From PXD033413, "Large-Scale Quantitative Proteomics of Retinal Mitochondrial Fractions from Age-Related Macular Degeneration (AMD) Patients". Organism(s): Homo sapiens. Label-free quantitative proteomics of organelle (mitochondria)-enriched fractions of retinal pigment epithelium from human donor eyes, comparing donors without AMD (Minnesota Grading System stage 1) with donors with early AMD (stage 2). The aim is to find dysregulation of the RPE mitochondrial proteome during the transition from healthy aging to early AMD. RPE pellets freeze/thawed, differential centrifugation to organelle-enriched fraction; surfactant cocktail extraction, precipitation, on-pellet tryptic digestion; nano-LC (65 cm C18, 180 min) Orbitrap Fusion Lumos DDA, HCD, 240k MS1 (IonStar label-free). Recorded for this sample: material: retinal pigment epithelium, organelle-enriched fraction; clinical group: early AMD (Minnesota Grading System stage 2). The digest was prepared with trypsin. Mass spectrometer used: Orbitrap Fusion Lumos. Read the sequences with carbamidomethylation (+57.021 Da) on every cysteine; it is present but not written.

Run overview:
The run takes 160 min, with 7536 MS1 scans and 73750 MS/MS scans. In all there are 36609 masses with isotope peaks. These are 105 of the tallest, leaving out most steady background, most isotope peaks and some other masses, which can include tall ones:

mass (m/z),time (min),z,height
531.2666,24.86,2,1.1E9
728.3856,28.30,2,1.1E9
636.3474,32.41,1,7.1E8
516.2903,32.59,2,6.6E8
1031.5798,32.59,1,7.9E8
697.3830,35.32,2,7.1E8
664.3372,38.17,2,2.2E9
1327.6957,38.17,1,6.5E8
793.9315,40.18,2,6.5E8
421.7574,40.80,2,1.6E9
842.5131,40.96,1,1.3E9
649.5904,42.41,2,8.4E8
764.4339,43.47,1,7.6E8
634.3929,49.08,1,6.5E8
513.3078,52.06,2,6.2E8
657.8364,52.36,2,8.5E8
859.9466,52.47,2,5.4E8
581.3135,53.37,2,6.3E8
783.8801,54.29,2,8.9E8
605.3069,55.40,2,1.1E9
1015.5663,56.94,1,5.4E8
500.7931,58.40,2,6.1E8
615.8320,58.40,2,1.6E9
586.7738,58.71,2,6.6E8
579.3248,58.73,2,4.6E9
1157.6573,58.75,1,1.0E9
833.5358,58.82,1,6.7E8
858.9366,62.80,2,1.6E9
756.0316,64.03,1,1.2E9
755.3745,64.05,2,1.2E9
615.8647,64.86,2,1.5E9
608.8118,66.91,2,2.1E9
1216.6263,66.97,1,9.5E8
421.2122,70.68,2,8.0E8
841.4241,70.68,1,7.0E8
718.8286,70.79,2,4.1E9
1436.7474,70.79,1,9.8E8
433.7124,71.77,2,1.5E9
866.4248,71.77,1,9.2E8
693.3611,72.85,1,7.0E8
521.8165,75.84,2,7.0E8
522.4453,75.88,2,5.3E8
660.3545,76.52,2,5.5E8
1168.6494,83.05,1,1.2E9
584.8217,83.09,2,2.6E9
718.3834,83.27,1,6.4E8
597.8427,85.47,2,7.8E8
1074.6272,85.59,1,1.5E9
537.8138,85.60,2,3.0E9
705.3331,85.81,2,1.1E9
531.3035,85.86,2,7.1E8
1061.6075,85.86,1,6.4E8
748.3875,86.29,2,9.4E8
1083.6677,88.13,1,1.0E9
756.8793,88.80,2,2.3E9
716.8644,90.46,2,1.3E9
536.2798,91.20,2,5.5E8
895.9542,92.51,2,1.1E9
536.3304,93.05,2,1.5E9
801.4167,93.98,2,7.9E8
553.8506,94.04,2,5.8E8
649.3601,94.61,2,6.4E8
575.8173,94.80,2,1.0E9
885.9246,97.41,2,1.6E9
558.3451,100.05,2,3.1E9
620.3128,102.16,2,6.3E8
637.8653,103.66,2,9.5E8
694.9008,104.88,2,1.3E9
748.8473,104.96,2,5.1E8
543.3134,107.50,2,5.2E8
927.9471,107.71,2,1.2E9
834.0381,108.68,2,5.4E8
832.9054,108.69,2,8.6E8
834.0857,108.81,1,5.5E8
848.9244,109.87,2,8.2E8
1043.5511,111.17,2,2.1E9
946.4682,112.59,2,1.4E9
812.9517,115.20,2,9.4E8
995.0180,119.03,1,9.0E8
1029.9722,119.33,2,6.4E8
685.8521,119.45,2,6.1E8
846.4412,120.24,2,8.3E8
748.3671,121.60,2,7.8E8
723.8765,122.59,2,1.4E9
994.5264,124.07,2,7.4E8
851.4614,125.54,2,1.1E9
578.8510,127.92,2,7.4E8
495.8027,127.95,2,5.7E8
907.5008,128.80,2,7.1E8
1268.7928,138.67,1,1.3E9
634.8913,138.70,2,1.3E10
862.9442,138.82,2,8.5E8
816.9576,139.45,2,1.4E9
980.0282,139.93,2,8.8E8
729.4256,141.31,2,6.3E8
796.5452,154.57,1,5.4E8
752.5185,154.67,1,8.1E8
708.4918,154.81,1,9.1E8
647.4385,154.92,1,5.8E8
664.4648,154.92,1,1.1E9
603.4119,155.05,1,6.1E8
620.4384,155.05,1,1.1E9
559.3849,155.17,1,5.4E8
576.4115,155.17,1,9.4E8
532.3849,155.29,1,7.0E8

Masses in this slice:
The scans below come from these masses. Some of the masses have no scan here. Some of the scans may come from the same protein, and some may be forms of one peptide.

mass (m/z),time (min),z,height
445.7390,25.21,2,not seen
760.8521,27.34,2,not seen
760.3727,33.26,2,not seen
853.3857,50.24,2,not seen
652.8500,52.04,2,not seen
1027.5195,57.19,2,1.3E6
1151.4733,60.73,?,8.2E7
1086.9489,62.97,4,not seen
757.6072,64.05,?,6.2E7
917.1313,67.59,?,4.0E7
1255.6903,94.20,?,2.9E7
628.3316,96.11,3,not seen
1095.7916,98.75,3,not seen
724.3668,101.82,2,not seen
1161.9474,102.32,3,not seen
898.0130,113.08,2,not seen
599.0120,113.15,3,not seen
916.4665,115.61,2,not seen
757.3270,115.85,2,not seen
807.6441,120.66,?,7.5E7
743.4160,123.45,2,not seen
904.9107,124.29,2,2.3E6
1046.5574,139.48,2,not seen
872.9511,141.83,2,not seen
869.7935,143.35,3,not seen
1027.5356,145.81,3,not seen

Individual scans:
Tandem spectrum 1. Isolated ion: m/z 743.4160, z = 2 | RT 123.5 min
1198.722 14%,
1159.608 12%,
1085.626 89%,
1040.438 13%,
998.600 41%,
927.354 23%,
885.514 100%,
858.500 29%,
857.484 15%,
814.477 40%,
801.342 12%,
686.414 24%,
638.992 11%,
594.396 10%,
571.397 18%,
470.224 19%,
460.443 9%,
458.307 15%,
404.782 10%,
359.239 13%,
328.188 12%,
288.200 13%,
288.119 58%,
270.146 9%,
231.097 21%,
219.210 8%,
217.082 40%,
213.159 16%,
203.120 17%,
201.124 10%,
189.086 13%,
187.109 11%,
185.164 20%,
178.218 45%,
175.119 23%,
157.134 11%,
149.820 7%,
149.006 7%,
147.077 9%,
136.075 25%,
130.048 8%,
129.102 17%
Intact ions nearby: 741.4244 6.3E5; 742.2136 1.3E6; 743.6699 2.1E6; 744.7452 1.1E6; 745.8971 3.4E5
Matched peaks: {"175.119": "y1", "288.200": "y2", "359.239": "y3", "458.307": "y4", "571.397": "y5", "686.414": "y6", "814.477": "y7", "885.514": "y8", "998.600": "y9", "1085.626": "y10", "1198.722": "y11", "217.082": "b2", "288.119": "b3", "470.224": "b5-H2O", "189.086": "a2", "185.164": "int. IV-CO", "201.124": "int. LS", "213.159": "int. IV", "328.188": "int. DIV"}
Rank 1: SEALSIAQDIVALR
Chance of being right: 99%
Close rivals: none found

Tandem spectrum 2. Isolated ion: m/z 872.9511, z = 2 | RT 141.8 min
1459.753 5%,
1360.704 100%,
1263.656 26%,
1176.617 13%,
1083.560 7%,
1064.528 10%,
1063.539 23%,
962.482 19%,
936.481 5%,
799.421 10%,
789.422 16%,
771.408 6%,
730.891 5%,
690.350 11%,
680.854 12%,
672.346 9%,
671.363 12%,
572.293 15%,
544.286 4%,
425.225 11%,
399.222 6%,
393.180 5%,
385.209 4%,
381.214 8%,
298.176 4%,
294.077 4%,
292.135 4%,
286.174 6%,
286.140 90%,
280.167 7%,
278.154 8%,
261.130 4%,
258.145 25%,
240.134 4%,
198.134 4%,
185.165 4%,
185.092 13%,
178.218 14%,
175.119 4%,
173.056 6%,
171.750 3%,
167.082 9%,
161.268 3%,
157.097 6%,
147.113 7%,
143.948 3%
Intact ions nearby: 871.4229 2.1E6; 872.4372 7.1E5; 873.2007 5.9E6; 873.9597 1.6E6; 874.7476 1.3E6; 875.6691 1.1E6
Matched peaks: {"147.113": "y1", "278.154": "y2", "425.225": "y3", "572.293": "y4", "671.363": "y5", "799.421": "y6", "962.482": "y7", "1063.539": "y8", "1176.617": "y9", "1263.656": "y10", "1360.704": "y11", "680.854": "y11 2+", "1459.753": "y12", "173.056": "b2", "286.140": "b3", "385.209": "b4", "261.130": "y2-NH3", "672.346": "y11-NH3 2+", "258.145": "a3", "157.097": "int. PS-CO", "167.082": "int. PS-H2O", "185.092": "int. PS", "280.167": "int. PSL-H2O", "298.176": "int. PSL", "393.180": "int. TYQ", "399.222": "int. PSLT", "690.350": "int. PSLTYQ"}
Rank 1: DGIVPSLTYQVFFMK
Chance of being right: 99%
Close rivals: none found

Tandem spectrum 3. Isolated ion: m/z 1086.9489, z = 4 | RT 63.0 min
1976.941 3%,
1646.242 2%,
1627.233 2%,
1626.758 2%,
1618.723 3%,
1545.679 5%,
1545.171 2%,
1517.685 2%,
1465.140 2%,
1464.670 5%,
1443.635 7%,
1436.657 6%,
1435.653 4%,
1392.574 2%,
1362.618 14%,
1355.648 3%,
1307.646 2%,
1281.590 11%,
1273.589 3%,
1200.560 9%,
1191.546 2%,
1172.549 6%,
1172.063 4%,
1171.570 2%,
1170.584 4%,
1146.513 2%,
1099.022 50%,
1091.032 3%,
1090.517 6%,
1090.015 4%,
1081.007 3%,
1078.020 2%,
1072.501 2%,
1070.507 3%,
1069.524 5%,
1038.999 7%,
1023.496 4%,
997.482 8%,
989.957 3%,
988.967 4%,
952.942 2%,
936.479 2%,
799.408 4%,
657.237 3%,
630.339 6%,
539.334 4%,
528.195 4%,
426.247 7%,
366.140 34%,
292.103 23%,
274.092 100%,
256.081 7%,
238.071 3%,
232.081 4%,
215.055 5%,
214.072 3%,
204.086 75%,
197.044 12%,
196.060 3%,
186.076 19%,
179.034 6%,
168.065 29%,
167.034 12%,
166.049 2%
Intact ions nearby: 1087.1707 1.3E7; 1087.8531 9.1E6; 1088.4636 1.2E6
Matched peaks: {"426.247": "y4", "539.334": "y5", "799.408": "y7", "936.479": "y8", "1023.496": "y9", "1170.584": "y10", "1307.646": "y11", "1436.657": "y12", "168.065": "HexNAc-2H2O oxonium", "186.076": "HexNAc-H2O oxonium", "204.086": "HexNAc oxonium", "274.092": "NeuAc-H2O oxonium", "292.103": "NeuAc oxonium", "366.140": "HexHexNAc oxonium", "528.195": "Hex2HexNAc oxonium", "657.237": "HexHexNAcNeuAc oxonium", "997.482": "Y0 2+", "1099.022": "Y1 2+", "1172.063": "Y1+Fuc 2+", "1200.560": "Y2 2+", "1273.589": "Y2+Fuc 2+", "1281.590": "Y3 2+", "1362.618": "Y4 2+", "1443.635": "Y5 2+"}
Rank 1: TN(HexNAc4Hex5Fuc1NeuAc2)ITQEHFSHMELPGPR
Chance of being right: 90%
Close rivals: none found

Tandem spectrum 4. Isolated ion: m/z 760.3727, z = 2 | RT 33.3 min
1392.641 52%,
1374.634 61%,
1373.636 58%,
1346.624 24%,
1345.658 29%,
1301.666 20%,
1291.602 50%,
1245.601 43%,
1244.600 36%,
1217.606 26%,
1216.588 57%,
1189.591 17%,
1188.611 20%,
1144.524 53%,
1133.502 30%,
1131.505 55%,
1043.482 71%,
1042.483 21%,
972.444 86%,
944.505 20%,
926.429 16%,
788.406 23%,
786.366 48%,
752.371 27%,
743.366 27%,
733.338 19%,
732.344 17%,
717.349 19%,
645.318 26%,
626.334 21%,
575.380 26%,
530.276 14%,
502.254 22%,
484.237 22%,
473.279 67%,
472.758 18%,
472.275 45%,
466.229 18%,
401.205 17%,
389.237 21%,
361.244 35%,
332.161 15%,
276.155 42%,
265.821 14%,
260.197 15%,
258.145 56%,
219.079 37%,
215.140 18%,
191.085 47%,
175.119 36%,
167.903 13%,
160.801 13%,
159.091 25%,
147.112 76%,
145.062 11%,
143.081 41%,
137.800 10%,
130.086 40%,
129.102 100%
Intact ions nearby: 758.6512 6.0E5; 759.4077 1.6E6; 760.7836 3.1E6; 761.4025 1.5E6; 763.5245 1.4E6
Matched peaks: {"147.112": "y1", "276.155": "y2", "389.237": "y3", "788.406": "y7", "944.505": "y8", "472.758": "y8 2+", "530.276": "y9 2+", "1301.666": "y11", "219.079": "b2", "332.161": "b3", "732.344": "b6", "1131.505": "b10", "1244.600": "b11", "1373.636": "b12", "129.102": "y1-H2O", "130.086": "y1-NH3", "258.145": "y2-H2O", "191.085": "a2", "1216.588": "a11", "1245.601": "b11 isotope", "1374.634": "b12 isotope"}
Rank 1: SMLEDRPTSNLEK
Chance of being right: 99%
Close rivals: none found

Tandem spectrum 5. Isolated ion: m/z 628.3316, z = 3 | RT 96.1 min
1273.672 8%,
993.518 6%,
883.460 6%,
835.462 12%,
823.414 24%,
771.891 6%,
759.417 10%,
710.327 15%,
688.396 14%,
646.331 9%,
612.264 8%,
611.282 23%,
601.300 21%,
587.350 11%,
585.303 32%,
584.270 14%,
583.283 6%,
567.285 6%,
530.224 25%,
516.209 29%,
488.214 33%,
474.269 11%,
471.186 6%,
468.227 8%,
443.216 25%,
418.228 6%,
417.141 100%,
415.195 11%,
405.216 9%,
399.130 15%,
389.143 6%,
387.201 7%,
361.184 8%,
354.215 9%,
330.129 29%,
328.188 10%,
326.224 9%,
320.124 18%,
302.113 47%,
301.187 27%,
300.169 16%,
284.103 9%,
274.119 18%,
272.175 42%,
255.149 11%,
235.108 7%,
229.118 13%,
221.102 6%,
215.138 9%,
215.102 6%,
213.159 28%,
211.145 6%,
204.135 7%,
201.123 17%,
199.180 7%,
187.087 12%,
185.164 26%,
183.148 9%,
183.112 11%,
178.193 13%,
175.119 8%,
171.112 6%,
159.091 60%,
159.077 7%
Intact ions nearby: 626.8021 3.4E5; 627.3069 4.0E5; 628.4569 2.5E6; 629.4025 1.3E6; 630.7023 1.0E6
Matched peaks: {"175.119": "y1", "361.184": "y3", "474.269": "y4", "587.350": "y5", "688.396": "y6", "835.462": "y7", "1273.672": "y11", "229.118": "b2", "468.227": "b8 2+", "883.460": "y15-H2O 2+", "201.123": "a2"}
Rank 1: VEIMHTHSLFTLLGER
Chance of being right: 90%
Close rivals: none found

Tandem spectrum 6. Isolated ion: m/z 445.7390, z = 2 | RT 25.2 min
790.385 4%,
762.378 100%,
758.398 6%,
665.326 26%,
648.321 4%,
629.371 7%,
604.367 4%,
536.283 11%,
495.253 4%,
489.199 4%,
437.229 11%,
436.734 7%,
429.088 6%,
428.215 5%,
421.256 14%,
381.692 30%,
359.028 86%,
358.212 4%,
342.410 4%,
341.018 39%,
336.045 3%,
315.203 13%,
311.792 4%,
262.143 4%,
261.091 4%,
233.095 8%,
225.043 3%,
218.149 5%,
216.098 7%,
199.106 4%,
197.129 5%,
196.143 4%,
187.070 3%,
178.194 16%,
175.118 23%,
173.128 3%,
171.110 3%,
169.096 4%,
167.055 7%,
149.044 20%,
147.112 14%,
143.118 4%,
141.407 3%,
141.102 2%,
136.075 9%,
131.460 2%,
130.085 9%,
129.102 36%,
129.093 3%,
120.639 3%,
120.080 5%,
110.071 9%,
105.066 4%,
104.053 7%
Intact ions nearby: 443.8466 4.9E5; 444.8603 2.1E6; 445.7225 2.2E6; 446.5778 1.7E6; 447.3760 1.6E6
Matched peaks: {"175.118": "y1", "421.256": "y3", "536.283": "y4", "665.326": "y5", "762.378": "y6", "381.692": "y6 2+", "436.734": "prec-H2O 2+", "437.229": "prec-NH3 2+", "489.199": "int. PEDF", "120.080": "immonium F"}
Rank 1: KPEDFVR
Chance of being right: 99%
Close rivals: none found

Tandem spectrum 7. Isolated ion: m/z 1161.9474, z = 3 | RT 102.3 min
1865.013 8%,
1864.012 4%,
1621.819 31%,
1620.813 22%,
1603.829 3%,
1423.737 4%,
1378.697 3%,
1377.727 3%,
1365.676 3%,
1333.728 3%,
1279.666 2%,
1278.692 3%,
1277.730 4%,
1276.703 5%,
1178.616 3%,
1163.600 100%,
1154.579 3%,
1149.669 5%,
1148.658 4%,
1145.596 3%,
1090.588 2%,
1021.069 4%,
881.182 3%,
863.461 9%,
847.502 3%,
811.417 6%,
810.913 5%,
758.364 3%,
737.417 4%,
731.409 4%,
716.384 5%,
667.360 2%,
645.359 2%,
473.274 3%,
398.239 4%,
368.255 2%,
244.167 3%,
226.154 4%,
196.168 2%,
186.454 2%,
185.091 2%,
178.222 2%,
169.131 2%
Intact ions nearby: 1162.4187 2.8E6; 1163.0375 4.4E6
Matched peaks: {"244.167": "y2", "473.274": "y5", "645.359": "y7", "716.384": "y8", "863.461": "y9", "1090.588": "y11", "1278.692": "y13", "1365.676": "y14", "1620.813": "y17", "810.913": "y17 2+", "226.154": "b2", "847.502": "b9", "1148.658": "b12", "1276.703": "b14", "1864.012": "b21", "398.239": "y4-H2O", "731.409": "b8-NH3", "1145.596": "b26-NH3 2+", "811.417": "y17 2+ isotope", "1149.669": "b12 isotope", "1621.819": "y17 isotope", "1865.013": "b21 isotope"}
Rank 1: KPPPGSLAVTTVGATTAGSGLPTGSTSNIFAATGATPK
Chance of being right: 90%
Close rivals: none found

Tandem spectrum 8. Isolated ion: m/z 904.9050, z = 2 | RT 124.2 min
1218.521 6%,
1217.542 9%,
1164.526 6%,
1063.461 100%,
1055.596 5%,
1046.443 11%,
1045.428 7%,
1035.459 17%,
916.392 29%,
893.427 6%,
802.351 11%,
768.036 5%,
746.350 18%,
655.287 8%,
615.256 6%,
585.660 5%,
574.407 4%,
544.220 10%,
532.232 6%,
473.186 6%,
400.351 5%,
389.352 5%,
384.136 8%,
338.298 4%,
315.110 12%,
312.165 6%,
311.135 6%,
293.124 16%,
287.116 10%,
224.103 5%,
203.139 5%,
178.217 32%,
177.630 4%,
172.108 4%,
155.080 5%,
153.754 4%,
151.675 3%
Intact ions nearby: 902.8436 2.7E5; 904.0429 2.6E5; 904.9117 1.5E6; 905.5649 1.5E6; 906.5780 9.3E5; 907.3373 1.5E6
Matched peaks: {"203.139": "y2", "746.350": "y8", "893.427": "y9", "655.287": "b6", "802.351": "b7", "916.392": "b8", "1063.461": "b9", "532.232": "b9 2+", "1217.542": "b11", "1046.443": "b9-NH3", "155.080": "int. GP", "315.110": "int. PGC", "544.220": "int. PGCSAA"}
Rank 1: HGPDTFFNFPGCSAAAI
Chance of being right: 90%
Close rivals: none found

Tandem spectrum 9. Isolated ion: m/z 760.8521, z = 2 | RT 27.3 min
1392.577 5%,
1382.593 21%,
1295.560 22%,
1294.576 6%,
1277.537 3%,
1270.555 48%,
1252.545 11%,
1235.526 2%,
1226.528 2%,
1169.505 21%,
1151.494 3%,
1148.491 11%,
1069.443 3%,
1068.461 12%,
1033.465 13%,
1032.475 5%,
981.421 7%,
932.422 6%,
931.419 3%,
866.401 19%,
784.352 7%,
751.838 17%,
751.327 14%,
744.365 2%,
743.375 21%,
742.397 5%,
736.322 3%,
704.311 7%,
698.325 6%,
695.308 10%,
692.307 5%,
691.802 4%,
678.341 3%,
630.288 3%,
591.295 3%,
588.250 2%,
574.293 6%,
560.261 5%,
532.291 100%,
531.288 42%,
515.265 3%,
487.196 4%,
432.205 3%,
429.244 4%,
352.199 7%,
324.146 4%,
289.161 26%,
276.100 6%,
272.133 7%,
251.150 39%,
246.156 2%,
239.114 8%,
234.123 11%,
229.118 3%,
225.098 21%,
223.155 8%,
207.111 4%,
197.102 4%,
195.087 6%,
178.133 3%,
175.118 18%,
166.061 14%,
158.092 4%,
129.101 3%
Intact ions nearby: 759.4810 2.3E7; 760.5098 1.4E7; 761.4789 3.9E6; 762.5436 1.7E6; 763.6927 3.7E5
Matched peaks: {"175.118": "y1", "678.341": "y6", "866.401": "y8", "981.421": "y9", "1068.461": "y10", "1169.505": "y11", "1270.555": "y12", "704.311": "y13 2+", "251.150": "b2", "352.199": "b3", "158.092": "y1-NH3", "1151.494": "y11-H2O", "1252.545": "y12-H2O", "695.308": "y13-H2O 2+", "223.155": "a2", "276.100": "int. GMS"}
Rank 1: IHTTSDGMSSISER
Chance of being right: 99%
Close rivals: none found

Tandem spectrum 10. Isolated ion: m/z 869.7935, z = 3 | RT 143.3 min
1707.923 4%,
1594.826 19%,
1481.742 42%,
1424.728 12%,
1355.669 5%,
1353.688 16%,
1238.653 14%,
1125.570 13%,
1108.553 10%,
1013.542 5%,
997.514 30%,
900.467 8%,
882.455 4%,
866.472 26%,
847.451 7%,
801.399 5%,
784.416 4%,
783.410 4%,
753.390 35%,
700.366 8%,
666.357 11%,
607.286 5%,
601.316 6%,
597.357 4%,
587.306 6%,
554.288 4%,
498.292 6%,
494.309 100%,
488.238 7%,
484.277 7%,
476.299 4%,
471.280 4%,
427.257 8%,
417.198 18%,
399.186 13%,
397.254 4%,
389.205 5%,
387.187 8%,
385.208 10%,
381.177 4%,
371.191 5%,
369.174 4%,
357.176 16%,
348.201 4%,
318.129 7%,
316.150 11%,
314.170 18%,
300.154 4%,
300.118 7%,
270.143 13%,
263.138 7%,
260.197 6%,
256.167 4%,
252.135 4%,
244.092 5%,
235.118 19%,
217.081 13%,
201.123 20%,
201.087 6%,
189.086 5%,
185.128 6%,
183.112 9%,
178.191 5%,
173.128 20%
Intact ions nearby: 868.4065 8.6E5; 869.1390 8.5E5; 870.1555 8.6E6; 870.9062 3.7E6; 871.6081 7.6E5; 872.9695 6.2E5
Matched peaks: {"260.197": "y2", "397.254": "y3", "494.309": "y4", "666.357": "y6", "753.390": "y7", "866.472": "y8", "997.514": "y9", "1125.570": "y10", "1238.653": "y11", "1353.688": "y12", "1424.728": "y13", "1481.742": "y14", "1594.826": "y15", "1707.923": "y16", "201.123": "b2", "417.198": "b4", "587.306": "b6", "900.467": "b9", "1013.542": "b10", "476.299": "y4-H2O", "1108.553": "y10-NH3", "554.288": "y10-H2O 2+", "183.112": "b2-H2O", "270.143": "b3-H2O", "399.186": "b4-H2O", "882.455": "b9-H2O", "173.128": "a2", "389.205": "a4", "185.128": "int. AL", "189.086": "int. TS", "201.087": "int. AE", "217.081": "int. SE", "235.118": "int. PH", "244.092": "int. GAD", "256.167": "int. ALA", "300.118": "int. TSE-H2O", "300.154": "int. EVA", "314.170": "int. LAE", "316.150": "int. SEV", "318.129": "int. TSE", "348.201": "int. PHL", "357.176": "int. DLQ", "385.208": "int. ALAE", "387.187": "int. SEVA", "427.257": "int. LAEI"}
Rank 1: VTSEVALAEILGADLQMLSGDPHLK
Chance of being right: 99%
Close rivals: none found

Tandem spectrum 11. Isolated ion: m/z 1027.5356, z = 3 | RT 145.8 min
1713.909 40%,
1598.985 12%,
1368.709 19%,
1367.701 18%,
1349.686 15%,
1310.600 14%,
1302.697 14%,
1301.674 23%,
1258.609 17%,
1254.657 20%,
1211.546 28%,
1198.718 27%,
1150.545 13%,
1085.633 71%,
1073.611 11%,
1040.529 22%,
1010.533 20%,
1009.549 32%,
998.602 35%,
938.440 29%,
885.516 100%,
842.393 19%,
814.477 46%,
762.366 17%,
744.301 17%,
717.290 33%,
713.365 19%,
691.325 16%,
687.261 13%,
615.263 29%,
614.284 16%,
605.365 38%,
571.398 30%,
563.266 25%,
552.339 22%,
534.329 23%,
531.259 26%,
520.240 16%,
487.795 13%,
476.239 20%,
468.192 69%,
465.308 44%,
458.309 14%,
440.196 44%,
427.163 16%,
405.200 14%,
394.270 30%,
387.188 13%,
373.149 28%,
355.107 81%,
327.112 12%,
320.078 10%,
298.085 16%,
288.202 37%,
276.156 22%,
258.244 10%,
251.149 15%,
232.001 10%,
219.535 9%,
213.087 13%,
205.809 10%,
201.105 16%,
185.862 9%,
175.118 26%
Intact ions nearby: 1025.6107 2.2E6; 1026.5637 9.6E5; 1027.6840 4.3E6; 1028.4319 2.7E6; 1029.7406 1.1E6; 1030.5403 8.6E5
Compared with scan 1, the neutral mass is about 1594.77 Da heavier. Shared peaks include scan 1's y2, y4, y5, y7, y8, y9, y10 and y11.
Matched peaks: {"175.118": "y1", "288.202": "y2", "458.309": "y4", "571.398": "y5", "814.477": "y7", "885.516": "y8", "998.602": "y9", "1085.633": "y10", "1198.718": "y11", "1713.909": "y16", "373.149": "b3", "614.284": "b6", "713.365": "b7", "842.393": "b8", "1367.701": "b13", "1349.686": "b13-H2O", "1368.709": "b13 isotope"}
Rank 1: AWDLAGVEPDITVPMSEALSIAQDIVALR
Chance of being right: 99%
Close rivals: none found

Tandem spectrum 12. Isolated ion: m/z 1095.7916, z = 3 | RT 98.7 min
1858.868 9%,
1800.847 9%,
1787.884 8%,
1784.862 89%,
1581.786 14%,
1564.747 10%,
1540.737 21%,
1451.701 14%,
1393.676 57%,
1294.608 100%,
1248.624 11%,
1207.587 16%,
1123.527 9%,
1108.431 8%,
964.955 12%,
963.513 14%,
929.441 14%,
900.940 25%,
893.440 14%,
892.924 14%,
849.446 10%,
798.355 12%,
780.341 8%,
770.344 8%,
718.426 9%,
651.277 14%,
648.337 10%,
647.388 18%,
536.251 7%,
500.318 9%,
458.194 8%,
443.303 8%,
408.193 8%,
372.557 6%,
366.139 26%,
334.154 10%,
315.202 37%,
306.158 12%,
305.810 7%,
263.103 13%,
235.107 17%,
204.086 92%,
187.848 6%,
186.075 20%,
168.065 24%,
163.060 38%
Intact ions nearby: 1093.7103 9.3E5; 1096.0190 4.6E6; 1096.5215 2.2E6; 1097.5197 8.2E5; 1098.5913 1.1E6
Matched peaks: {"648.337": "y5", "1248.624": "y12", "334.154": "b2", "1294.608": "b12", "306.158": "a2", "168.065": "HexNAc-2H2O oxonium", "186.075": "HexNAc-H2O oxonium", "204.086": "HexNAc oxonium", "366.139": "HexHexNAc oxonium", "892.924": "Y1 2+", "1581.786": "Y0", "1784.862": "Y1", "235.107": "int. FS"}
Rank 1: WFSAGLASN(HexNAc2Hex8)SSWLR at M+1
Chance of being right: 90%
Close rivals: none found

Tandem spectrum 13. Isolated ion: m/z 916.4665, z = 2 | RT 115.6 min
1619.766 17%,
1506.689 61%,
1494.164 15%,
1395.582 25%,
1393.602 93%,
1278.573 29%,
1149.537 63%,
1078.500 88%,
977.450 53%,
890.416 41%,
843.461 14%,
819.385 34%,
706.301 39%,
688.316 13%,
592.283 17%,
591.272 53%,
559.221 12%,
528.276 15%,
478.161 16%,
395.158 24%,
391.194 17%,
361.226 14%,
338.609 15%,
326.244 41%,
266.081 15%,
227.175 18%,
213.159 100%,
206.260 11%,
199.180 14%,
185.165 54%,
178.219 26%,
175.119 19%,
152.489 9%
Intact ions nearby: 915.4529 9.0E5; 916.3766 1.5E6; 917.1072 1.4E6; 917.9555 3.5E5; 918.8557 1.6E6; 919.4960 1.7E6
Matched peaks: {"175.119": "y1", "391.194": "y3", "591.272": "y5", "706.301": "y6", "819.385": "y7", "890.416": "y8", "977.450": "y9", "1078.500": "y10", "1149.537": "y11", "1278.573": "y12", "1393.602": "y13", "1506.689": "y14", "1619.766": "y15", "213.159": "b2", "326.244": "b3", "185.165": "a2", "199.180": "int. LI-CO", "227.175": "int. LI"}
Rank 1: VLILDEATSALDAESER
Chance of being right: 99%
Close rivals: none found

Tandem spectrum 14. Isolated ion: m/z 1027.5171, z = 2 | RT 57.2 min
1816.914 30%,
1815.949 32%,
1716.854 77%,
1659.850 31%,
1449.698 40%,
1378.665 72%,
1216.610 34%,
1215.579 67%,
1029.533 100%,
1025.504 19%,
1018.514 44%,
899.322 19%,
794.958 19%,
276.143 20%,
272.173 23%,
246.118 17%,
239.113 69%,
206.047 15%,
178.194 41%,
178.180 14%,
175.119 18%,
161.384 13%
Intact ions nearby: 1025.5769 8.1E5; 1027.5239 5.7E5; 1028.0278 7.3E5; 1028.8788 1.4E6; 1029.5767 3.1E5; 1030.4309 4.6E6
Matched peaks: {"175.119": "y1", "1029.533": "y10", "1215.579": "y12", "1378.665": "y13", "1449.698": "y14", "1659.850": "y16", "1716.854": "y17", "239.113": "b2", "1025.504": "b10", "1018.514": "prec-H2O 2+"}
Rank 1: HTVGPIAYGEPSASQAAELR
Chance of being right: 90%
Close rivals: none found

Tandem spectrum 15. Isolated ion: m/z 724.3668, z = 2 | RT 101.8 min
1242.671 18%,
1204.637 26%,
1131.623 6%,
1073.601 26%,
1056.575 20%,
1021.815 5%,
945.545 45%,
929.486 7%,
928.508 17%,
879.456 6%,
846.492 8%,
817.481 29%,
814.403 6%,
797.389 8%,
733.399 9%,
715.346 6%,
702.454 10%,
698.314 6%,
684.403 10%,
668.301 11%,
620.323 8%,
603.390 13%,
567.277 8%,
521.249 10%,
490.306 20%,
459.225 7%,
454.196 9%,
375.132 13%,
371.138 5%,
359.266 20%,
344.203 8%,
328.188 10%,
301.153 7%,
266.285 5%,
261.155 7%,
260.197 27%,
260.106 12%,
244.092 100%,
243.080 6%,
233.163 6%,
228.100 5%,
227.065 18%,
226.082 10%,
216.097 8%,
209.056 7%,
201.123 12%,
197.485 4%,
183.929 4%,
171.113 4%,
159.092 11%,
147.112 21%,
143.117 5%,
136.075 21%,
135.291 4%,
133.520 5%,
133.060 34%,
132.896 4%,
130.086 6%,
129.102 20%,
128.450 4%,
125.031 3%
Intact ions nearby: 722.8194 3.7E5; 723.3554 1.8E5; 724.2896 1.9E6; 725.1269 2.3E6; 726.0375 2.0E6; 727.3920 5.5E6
Matched peaks: {"147.112": "y1", "260.197": "y2", "359.266": "y3", "490.306": "y4", "603.390": "y5", "702.454": "y6", "817.481": "y7", "945.545": "y8", "1073.601": "y9", "1204.637": "y10", "244.092": "b2", "375.132": "b3", "129.102": "y1-H2O", "130.086": "y1-NH3", "928.508": "y8-NH3", "1056.575": "y9-NH3", "226.082": "b2-H2O", "227.065": "b2-NH3", "216.097": "a2", "260.106": "int. QM", "328.188": "int. DVI", "459.225": "int. DVIM"}
Rank 1: DQMQQDVIMVLK
Chance of being right: 99%
Close rivals: none found
Probable second peptide in the scan: SDIGEVILVGGMTR, charge 2, m/z 723.88; its peaks: y5 521.249, y7 733.399, y8 846.492, y11 1131.623

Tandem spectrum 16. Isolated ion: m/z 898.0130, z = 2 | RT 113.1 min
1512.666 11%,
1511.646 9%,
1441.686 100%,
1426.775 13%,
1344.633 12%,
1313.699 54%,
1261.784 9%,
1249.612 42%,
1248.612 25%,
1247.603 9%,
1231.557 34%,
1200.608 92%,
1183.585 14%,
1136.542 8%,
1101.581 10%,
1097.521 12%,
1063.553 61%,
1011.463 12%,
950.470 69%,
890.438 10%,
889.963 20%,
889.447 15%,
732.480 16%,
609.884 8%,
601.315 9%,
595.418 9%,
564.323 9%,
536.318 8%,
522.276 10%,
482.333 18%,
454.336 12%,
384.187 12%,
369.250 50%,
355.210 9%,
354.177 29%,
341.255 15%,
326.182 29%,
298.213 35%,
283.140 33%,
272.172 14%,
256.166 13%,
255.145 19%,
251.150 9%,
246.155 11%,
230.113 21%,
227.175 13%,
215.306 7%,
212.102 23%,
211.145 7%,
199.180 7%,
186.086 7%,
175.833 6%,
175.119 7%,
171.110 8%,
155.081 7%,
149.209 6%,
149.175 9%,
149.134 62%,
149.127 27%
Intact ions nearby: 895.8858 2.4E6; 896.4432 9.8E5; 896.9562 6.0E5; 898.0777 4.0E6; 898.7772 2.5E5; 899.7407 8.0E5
Matched peaks: {"175.119": "y1", "246.155": "y2", "950.470": "y8", "1063.553": "y9", "1200.608": "y10", "1313.699": "y11", "1426.775": "y12", "227.175": "b2", "298.213": "b3", "369.250": "b4", "482.333": "b5", "595.418": "b6", "732.480": "b7", "1183.585": "y10-NH3", "199.180": "a2", "341.255": "a4", "454.336": "a5", "256.166": "int. LAA"}
Rank 1: LLAAILHLGNLQYEAR
Chance of being right: 99%
Close rivals: none found

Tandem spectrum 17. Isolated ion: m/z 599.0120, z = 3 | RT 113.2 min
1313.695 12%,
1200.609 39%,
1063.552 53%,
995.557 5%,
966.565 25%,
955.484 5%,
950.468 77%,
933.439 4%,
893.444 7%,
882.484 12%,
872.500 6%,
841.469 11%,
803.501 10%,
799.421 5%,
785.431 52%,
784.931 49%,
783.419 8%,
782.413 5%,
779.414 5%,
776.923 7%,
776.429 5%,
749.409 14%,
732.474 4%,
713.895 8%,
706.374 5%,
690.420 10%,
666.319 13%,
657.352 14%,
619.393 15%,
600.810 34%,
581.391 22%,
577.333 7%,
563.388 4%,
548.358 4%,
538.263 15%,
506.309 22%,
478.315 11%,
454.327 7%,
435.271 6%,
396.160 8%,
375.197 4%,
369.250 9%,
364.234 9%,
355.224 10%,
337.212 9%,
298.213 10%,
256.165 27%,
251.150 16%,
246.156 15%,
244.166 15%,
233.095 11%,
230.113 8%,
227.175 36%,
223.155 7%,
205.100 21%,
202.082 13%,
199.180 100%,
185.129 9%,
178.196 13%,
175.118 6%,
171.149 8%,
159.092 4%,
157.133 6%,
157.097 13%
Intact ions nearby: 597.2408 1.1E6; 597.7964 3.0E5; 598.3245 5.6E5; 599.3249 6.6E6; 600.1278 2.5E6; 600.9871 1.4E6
The same neutral mass as scan 16, in a different charge state and at about the same time. Recurring here: that scan's b4, b7, y1, y2, y8, y9, y10 and y11.
Matched peaks: {"175.118": "y1", "246.156": "y2", "375.197": "y3", "538.263": "y4", "666.319": "y5", "779.414": "y6", "893.444": "y7", "950.468": "y8", "1063.552": "y9", "1200.609": "y10", "600.810": "y10 2+", "1313.695": "y11", "657.352": "y11 2+", "713.895": "y12 2+", "749.409": "y13 2+", "784.931": "y14 2+", "841.469": "y15 2+", "227.175": "b2", "298.213": "b3", "369.250": "b4", "732.474": "b7", "933.439": "y8-NH3", "199.180": "a2", "157.133": "int. LA-CO", "185.129": "int. LA", "223.155": "int. LH-CO", "251.150": "int. LH", "256.165": "int. LAA", "364.234": "int. ILH", "435.271": "int. AILH", "785.431": "y14 2+ isotope"}
Rank 1: LLAAILHLGNLQYEAR
Chance of being right: 99%
Close rivals: none found

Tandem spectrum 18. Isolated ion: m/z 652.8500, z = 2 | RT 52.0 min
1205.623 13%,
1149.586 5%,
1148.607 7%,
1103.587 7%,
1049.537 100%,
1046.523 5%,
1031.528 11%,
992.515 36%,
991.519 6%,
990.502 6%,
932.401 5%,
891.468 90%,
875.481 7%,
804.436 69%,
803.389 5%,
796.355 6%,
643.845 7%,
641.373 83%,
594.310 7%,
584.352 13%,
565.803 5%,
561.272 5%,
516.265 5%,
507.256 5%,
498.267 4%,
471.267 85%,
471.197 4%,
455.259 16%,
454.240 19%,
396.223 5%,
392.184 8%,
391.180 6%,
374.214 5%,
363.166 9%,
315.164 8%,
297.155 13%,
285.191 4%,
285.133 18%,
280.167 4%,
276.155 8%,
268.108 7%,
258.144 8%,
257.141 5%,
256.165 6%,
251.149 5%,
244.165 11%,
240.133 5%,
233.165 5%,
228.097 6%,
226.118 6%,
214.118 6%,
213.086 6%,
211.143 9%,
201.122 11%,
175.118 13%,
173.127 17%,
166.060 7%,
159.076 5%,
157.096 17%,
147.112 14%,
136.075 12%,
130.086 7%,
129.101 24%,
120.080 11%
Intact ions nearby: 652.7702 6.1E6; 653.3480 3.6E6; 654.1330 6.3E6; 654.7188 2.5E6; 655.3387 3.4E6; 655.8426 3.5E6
Matched peaks: {"175.118": "y1", "374.214": "y3", "471.267": "y4", "584.352": "y5", "641.373": "y6", "804.436": "y7", "891.468": "y8", "992.515": "y9", "1049.537": "y10", "1148.607": "y11", "1205.623": "y12", "157.096": "b2", "256.165": "b3", "454.240": "y4-NH3", "1031.528": "y10-H2O", "516.265": "y10-H2O 2+", "565.803": "y11-H2O 2+", "594.310": "y12-H2O 2+", "396.223": "b5-H2O", "129.101": "a2", "643.845": "prec-H2O 2+", "159.076": "int. GT", "211.143": "int. LP", "214.118": "int. GVG", "226.118": "int. PQ", "240.133": "int. VGT-H2O", "258.144": "int. VGT", "297.155": "int. PQA", "315.164": "int. GVGT", "136.075": "immonium Y"}
Rank 1: VGVGTSYGLPQAR
Chance of being right: 99%
Close rivals: none found

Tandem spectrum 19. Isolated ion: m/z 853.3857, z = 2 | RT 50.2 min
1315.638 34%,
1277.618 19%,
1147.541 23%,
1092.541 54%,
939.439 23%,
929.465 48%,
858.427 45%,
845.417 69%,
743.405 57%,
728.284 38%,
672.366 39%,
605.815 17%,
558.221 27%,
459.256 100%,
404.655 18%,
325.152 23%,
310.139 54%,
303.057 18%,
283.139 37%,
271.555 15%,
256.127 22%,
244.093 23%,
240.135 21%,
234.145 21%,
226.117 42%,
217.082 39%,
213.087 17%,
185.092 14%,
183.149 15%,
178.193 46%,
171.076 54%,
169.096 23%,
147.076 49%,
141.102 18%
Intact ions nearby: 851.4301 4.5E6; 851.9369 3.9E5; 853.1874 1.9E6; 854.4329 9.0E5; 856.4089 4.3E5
Matched peaks: {"672.366": "y6", "743.405": "y7", "858.427": "y8", "929.465": "y9", "1092.541": "y10", "1277.618": "y12", "217.082": "b2", "283.139": "int. PAN"}
Rank 1: SEDPANYADAPTEGIR
Chance of being right: 90%
Close rivals: none found

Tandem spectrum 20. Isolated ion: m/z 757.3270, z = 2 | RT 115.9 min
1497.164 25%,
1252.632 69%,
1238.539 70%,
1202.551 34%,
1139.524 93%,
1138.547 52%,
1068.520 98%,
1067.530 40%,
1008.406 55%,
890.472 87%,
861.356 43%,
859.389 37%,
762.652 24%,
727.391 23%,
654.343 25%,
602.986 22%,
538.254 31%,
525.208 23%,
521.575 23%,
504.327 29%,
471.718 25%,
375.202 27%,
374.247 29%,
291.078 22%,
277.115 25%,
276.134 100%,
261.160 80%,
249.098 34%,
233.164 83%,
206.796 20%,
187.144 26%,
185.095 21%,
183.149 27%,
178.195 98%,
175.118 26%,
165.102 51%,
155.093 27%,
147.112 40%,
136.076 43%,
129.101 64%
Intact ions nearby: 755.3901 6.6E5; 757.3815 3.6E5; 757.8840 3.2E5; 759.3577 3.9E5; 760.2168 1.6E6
Matched peaks: {"147.112": "y1", "538.254": "y4", "861.356": "y6", "1008.406": "y7", "1238.539": "y9", "276.134": "b2", "375.202": "b3", "129.101": "y1-H2O", "136.076": "immonium Y"}
Rank 1: FQVMFCYFEDK
Chance of being right: 99%
Close rivals: none found

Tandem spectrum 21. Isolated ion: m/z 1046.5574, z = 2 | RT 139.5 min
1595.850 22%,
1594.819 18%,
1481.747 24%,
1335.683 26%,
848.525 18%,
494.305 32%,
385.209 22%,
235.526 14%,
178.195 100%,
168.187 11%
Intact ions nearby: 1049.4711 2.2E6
Against scan 10, the neutral mass is about 515.26 Da lighter. Recurring here: scan 10's y4, y14 and y15. Shifted by that mass: scan 10's b9 to 385.209 (b4 here).
Matched peaks: {"494.305": "y4", "1481.747": "y14", "1594.819": "y15", "385.209": "b4", "1335.683": "y12-H2O"}
Rank 1: ALAEILGADLQMLSGDPHLK
Chance of being right: 60%
Close rivals: none found

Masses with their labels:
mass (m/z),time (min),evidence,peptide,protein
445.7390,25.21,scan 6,KPEDFVR,NBEA
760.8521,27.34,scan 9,IHTTSDGMSSISER,NBEA
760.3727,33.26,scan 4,SMLEDRPTSNLEK,MYO7A
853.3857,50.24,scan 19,SEDPANYADAPTEGIR,OPLAH
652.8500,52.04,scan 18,VGVGTSYGLPQAR,NBEA
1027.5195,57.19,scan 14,HTVGPIAYGEPSASQAAELR,MACROD1
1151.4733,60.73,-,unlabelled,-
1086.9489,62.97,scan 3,TN(HexNAc4Hex5Fuc1NeuAc2)ITQEHFSHMELPGPR,RBP3
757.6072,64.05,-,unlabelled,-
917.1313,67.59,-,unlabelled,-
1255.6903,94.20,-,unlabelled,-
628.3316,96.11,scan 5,VEIMHTHSLFTLLGER,NBEA
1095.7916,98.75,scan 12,WFSAGLASN(HexNAc2Hex8)SSWLR at M+1,PTGDS
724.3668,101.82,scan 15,DQMQQDVIMVLK,NBEA
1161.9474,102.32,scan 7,KPPPGSLAVTTVGATTAGSGLPTGSTSNIFAATGATPK,NBEA
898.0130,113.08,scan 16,LLAAILHLGNLQYEAR,MYO7A
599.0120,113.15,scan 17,LLAAILHLGNLQYEAR,MYO7A
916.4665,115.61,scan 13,VLILDEATSALDAESER,ABCB8
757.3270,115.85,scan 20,FQVMFCYFEDK,PI4KA
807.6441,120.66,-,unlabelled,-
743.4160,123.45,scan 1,SEALSIAQDIVALR,RBP3
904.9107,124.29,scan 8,HGPDTFFNFPGCSAAAI,NBEA
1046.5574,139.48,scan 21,ALAEILGADLQMLSGDPHLK (uncertain),"RBP3, if the peptide is right"
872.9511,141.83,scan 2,DGIVPSLTYQVFFMK,MYO7A
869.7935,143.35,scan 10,VTSEVALAEILGADLQMLSGDPHLK,RBP3
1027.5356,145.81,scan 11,AWDLAGVEPDITVPMSEALSIAQDIVALR,RBP3

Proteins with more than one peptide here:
- Scans 1, 3, 10 and 11: 4 peptides of Retinol-binding protein 3 (RBP3, P10745). These scans cover residues 514-530, 906-934 and 975-999 of its 1247 residues. Scan 21 may belong here too.
- Scans 2, 4, 16 and 17: 3 peptides of Unconventional myosin-VIIa (MYO7A, Q13402). These scans cover residues 321-336, 1141-1153 and 1981-1995 of its 2215 residues.
- Scans 5, 6, 7, 8, 9, 15 and 18: 7 peptides of Neurobeachin (NBEA, Q8NFP9). These scans cover residues 227-243, 782-797, 1210-1223, 1797-1834, 2257-2269, 2473-2479 and 2581-2592 of its 2946 residues.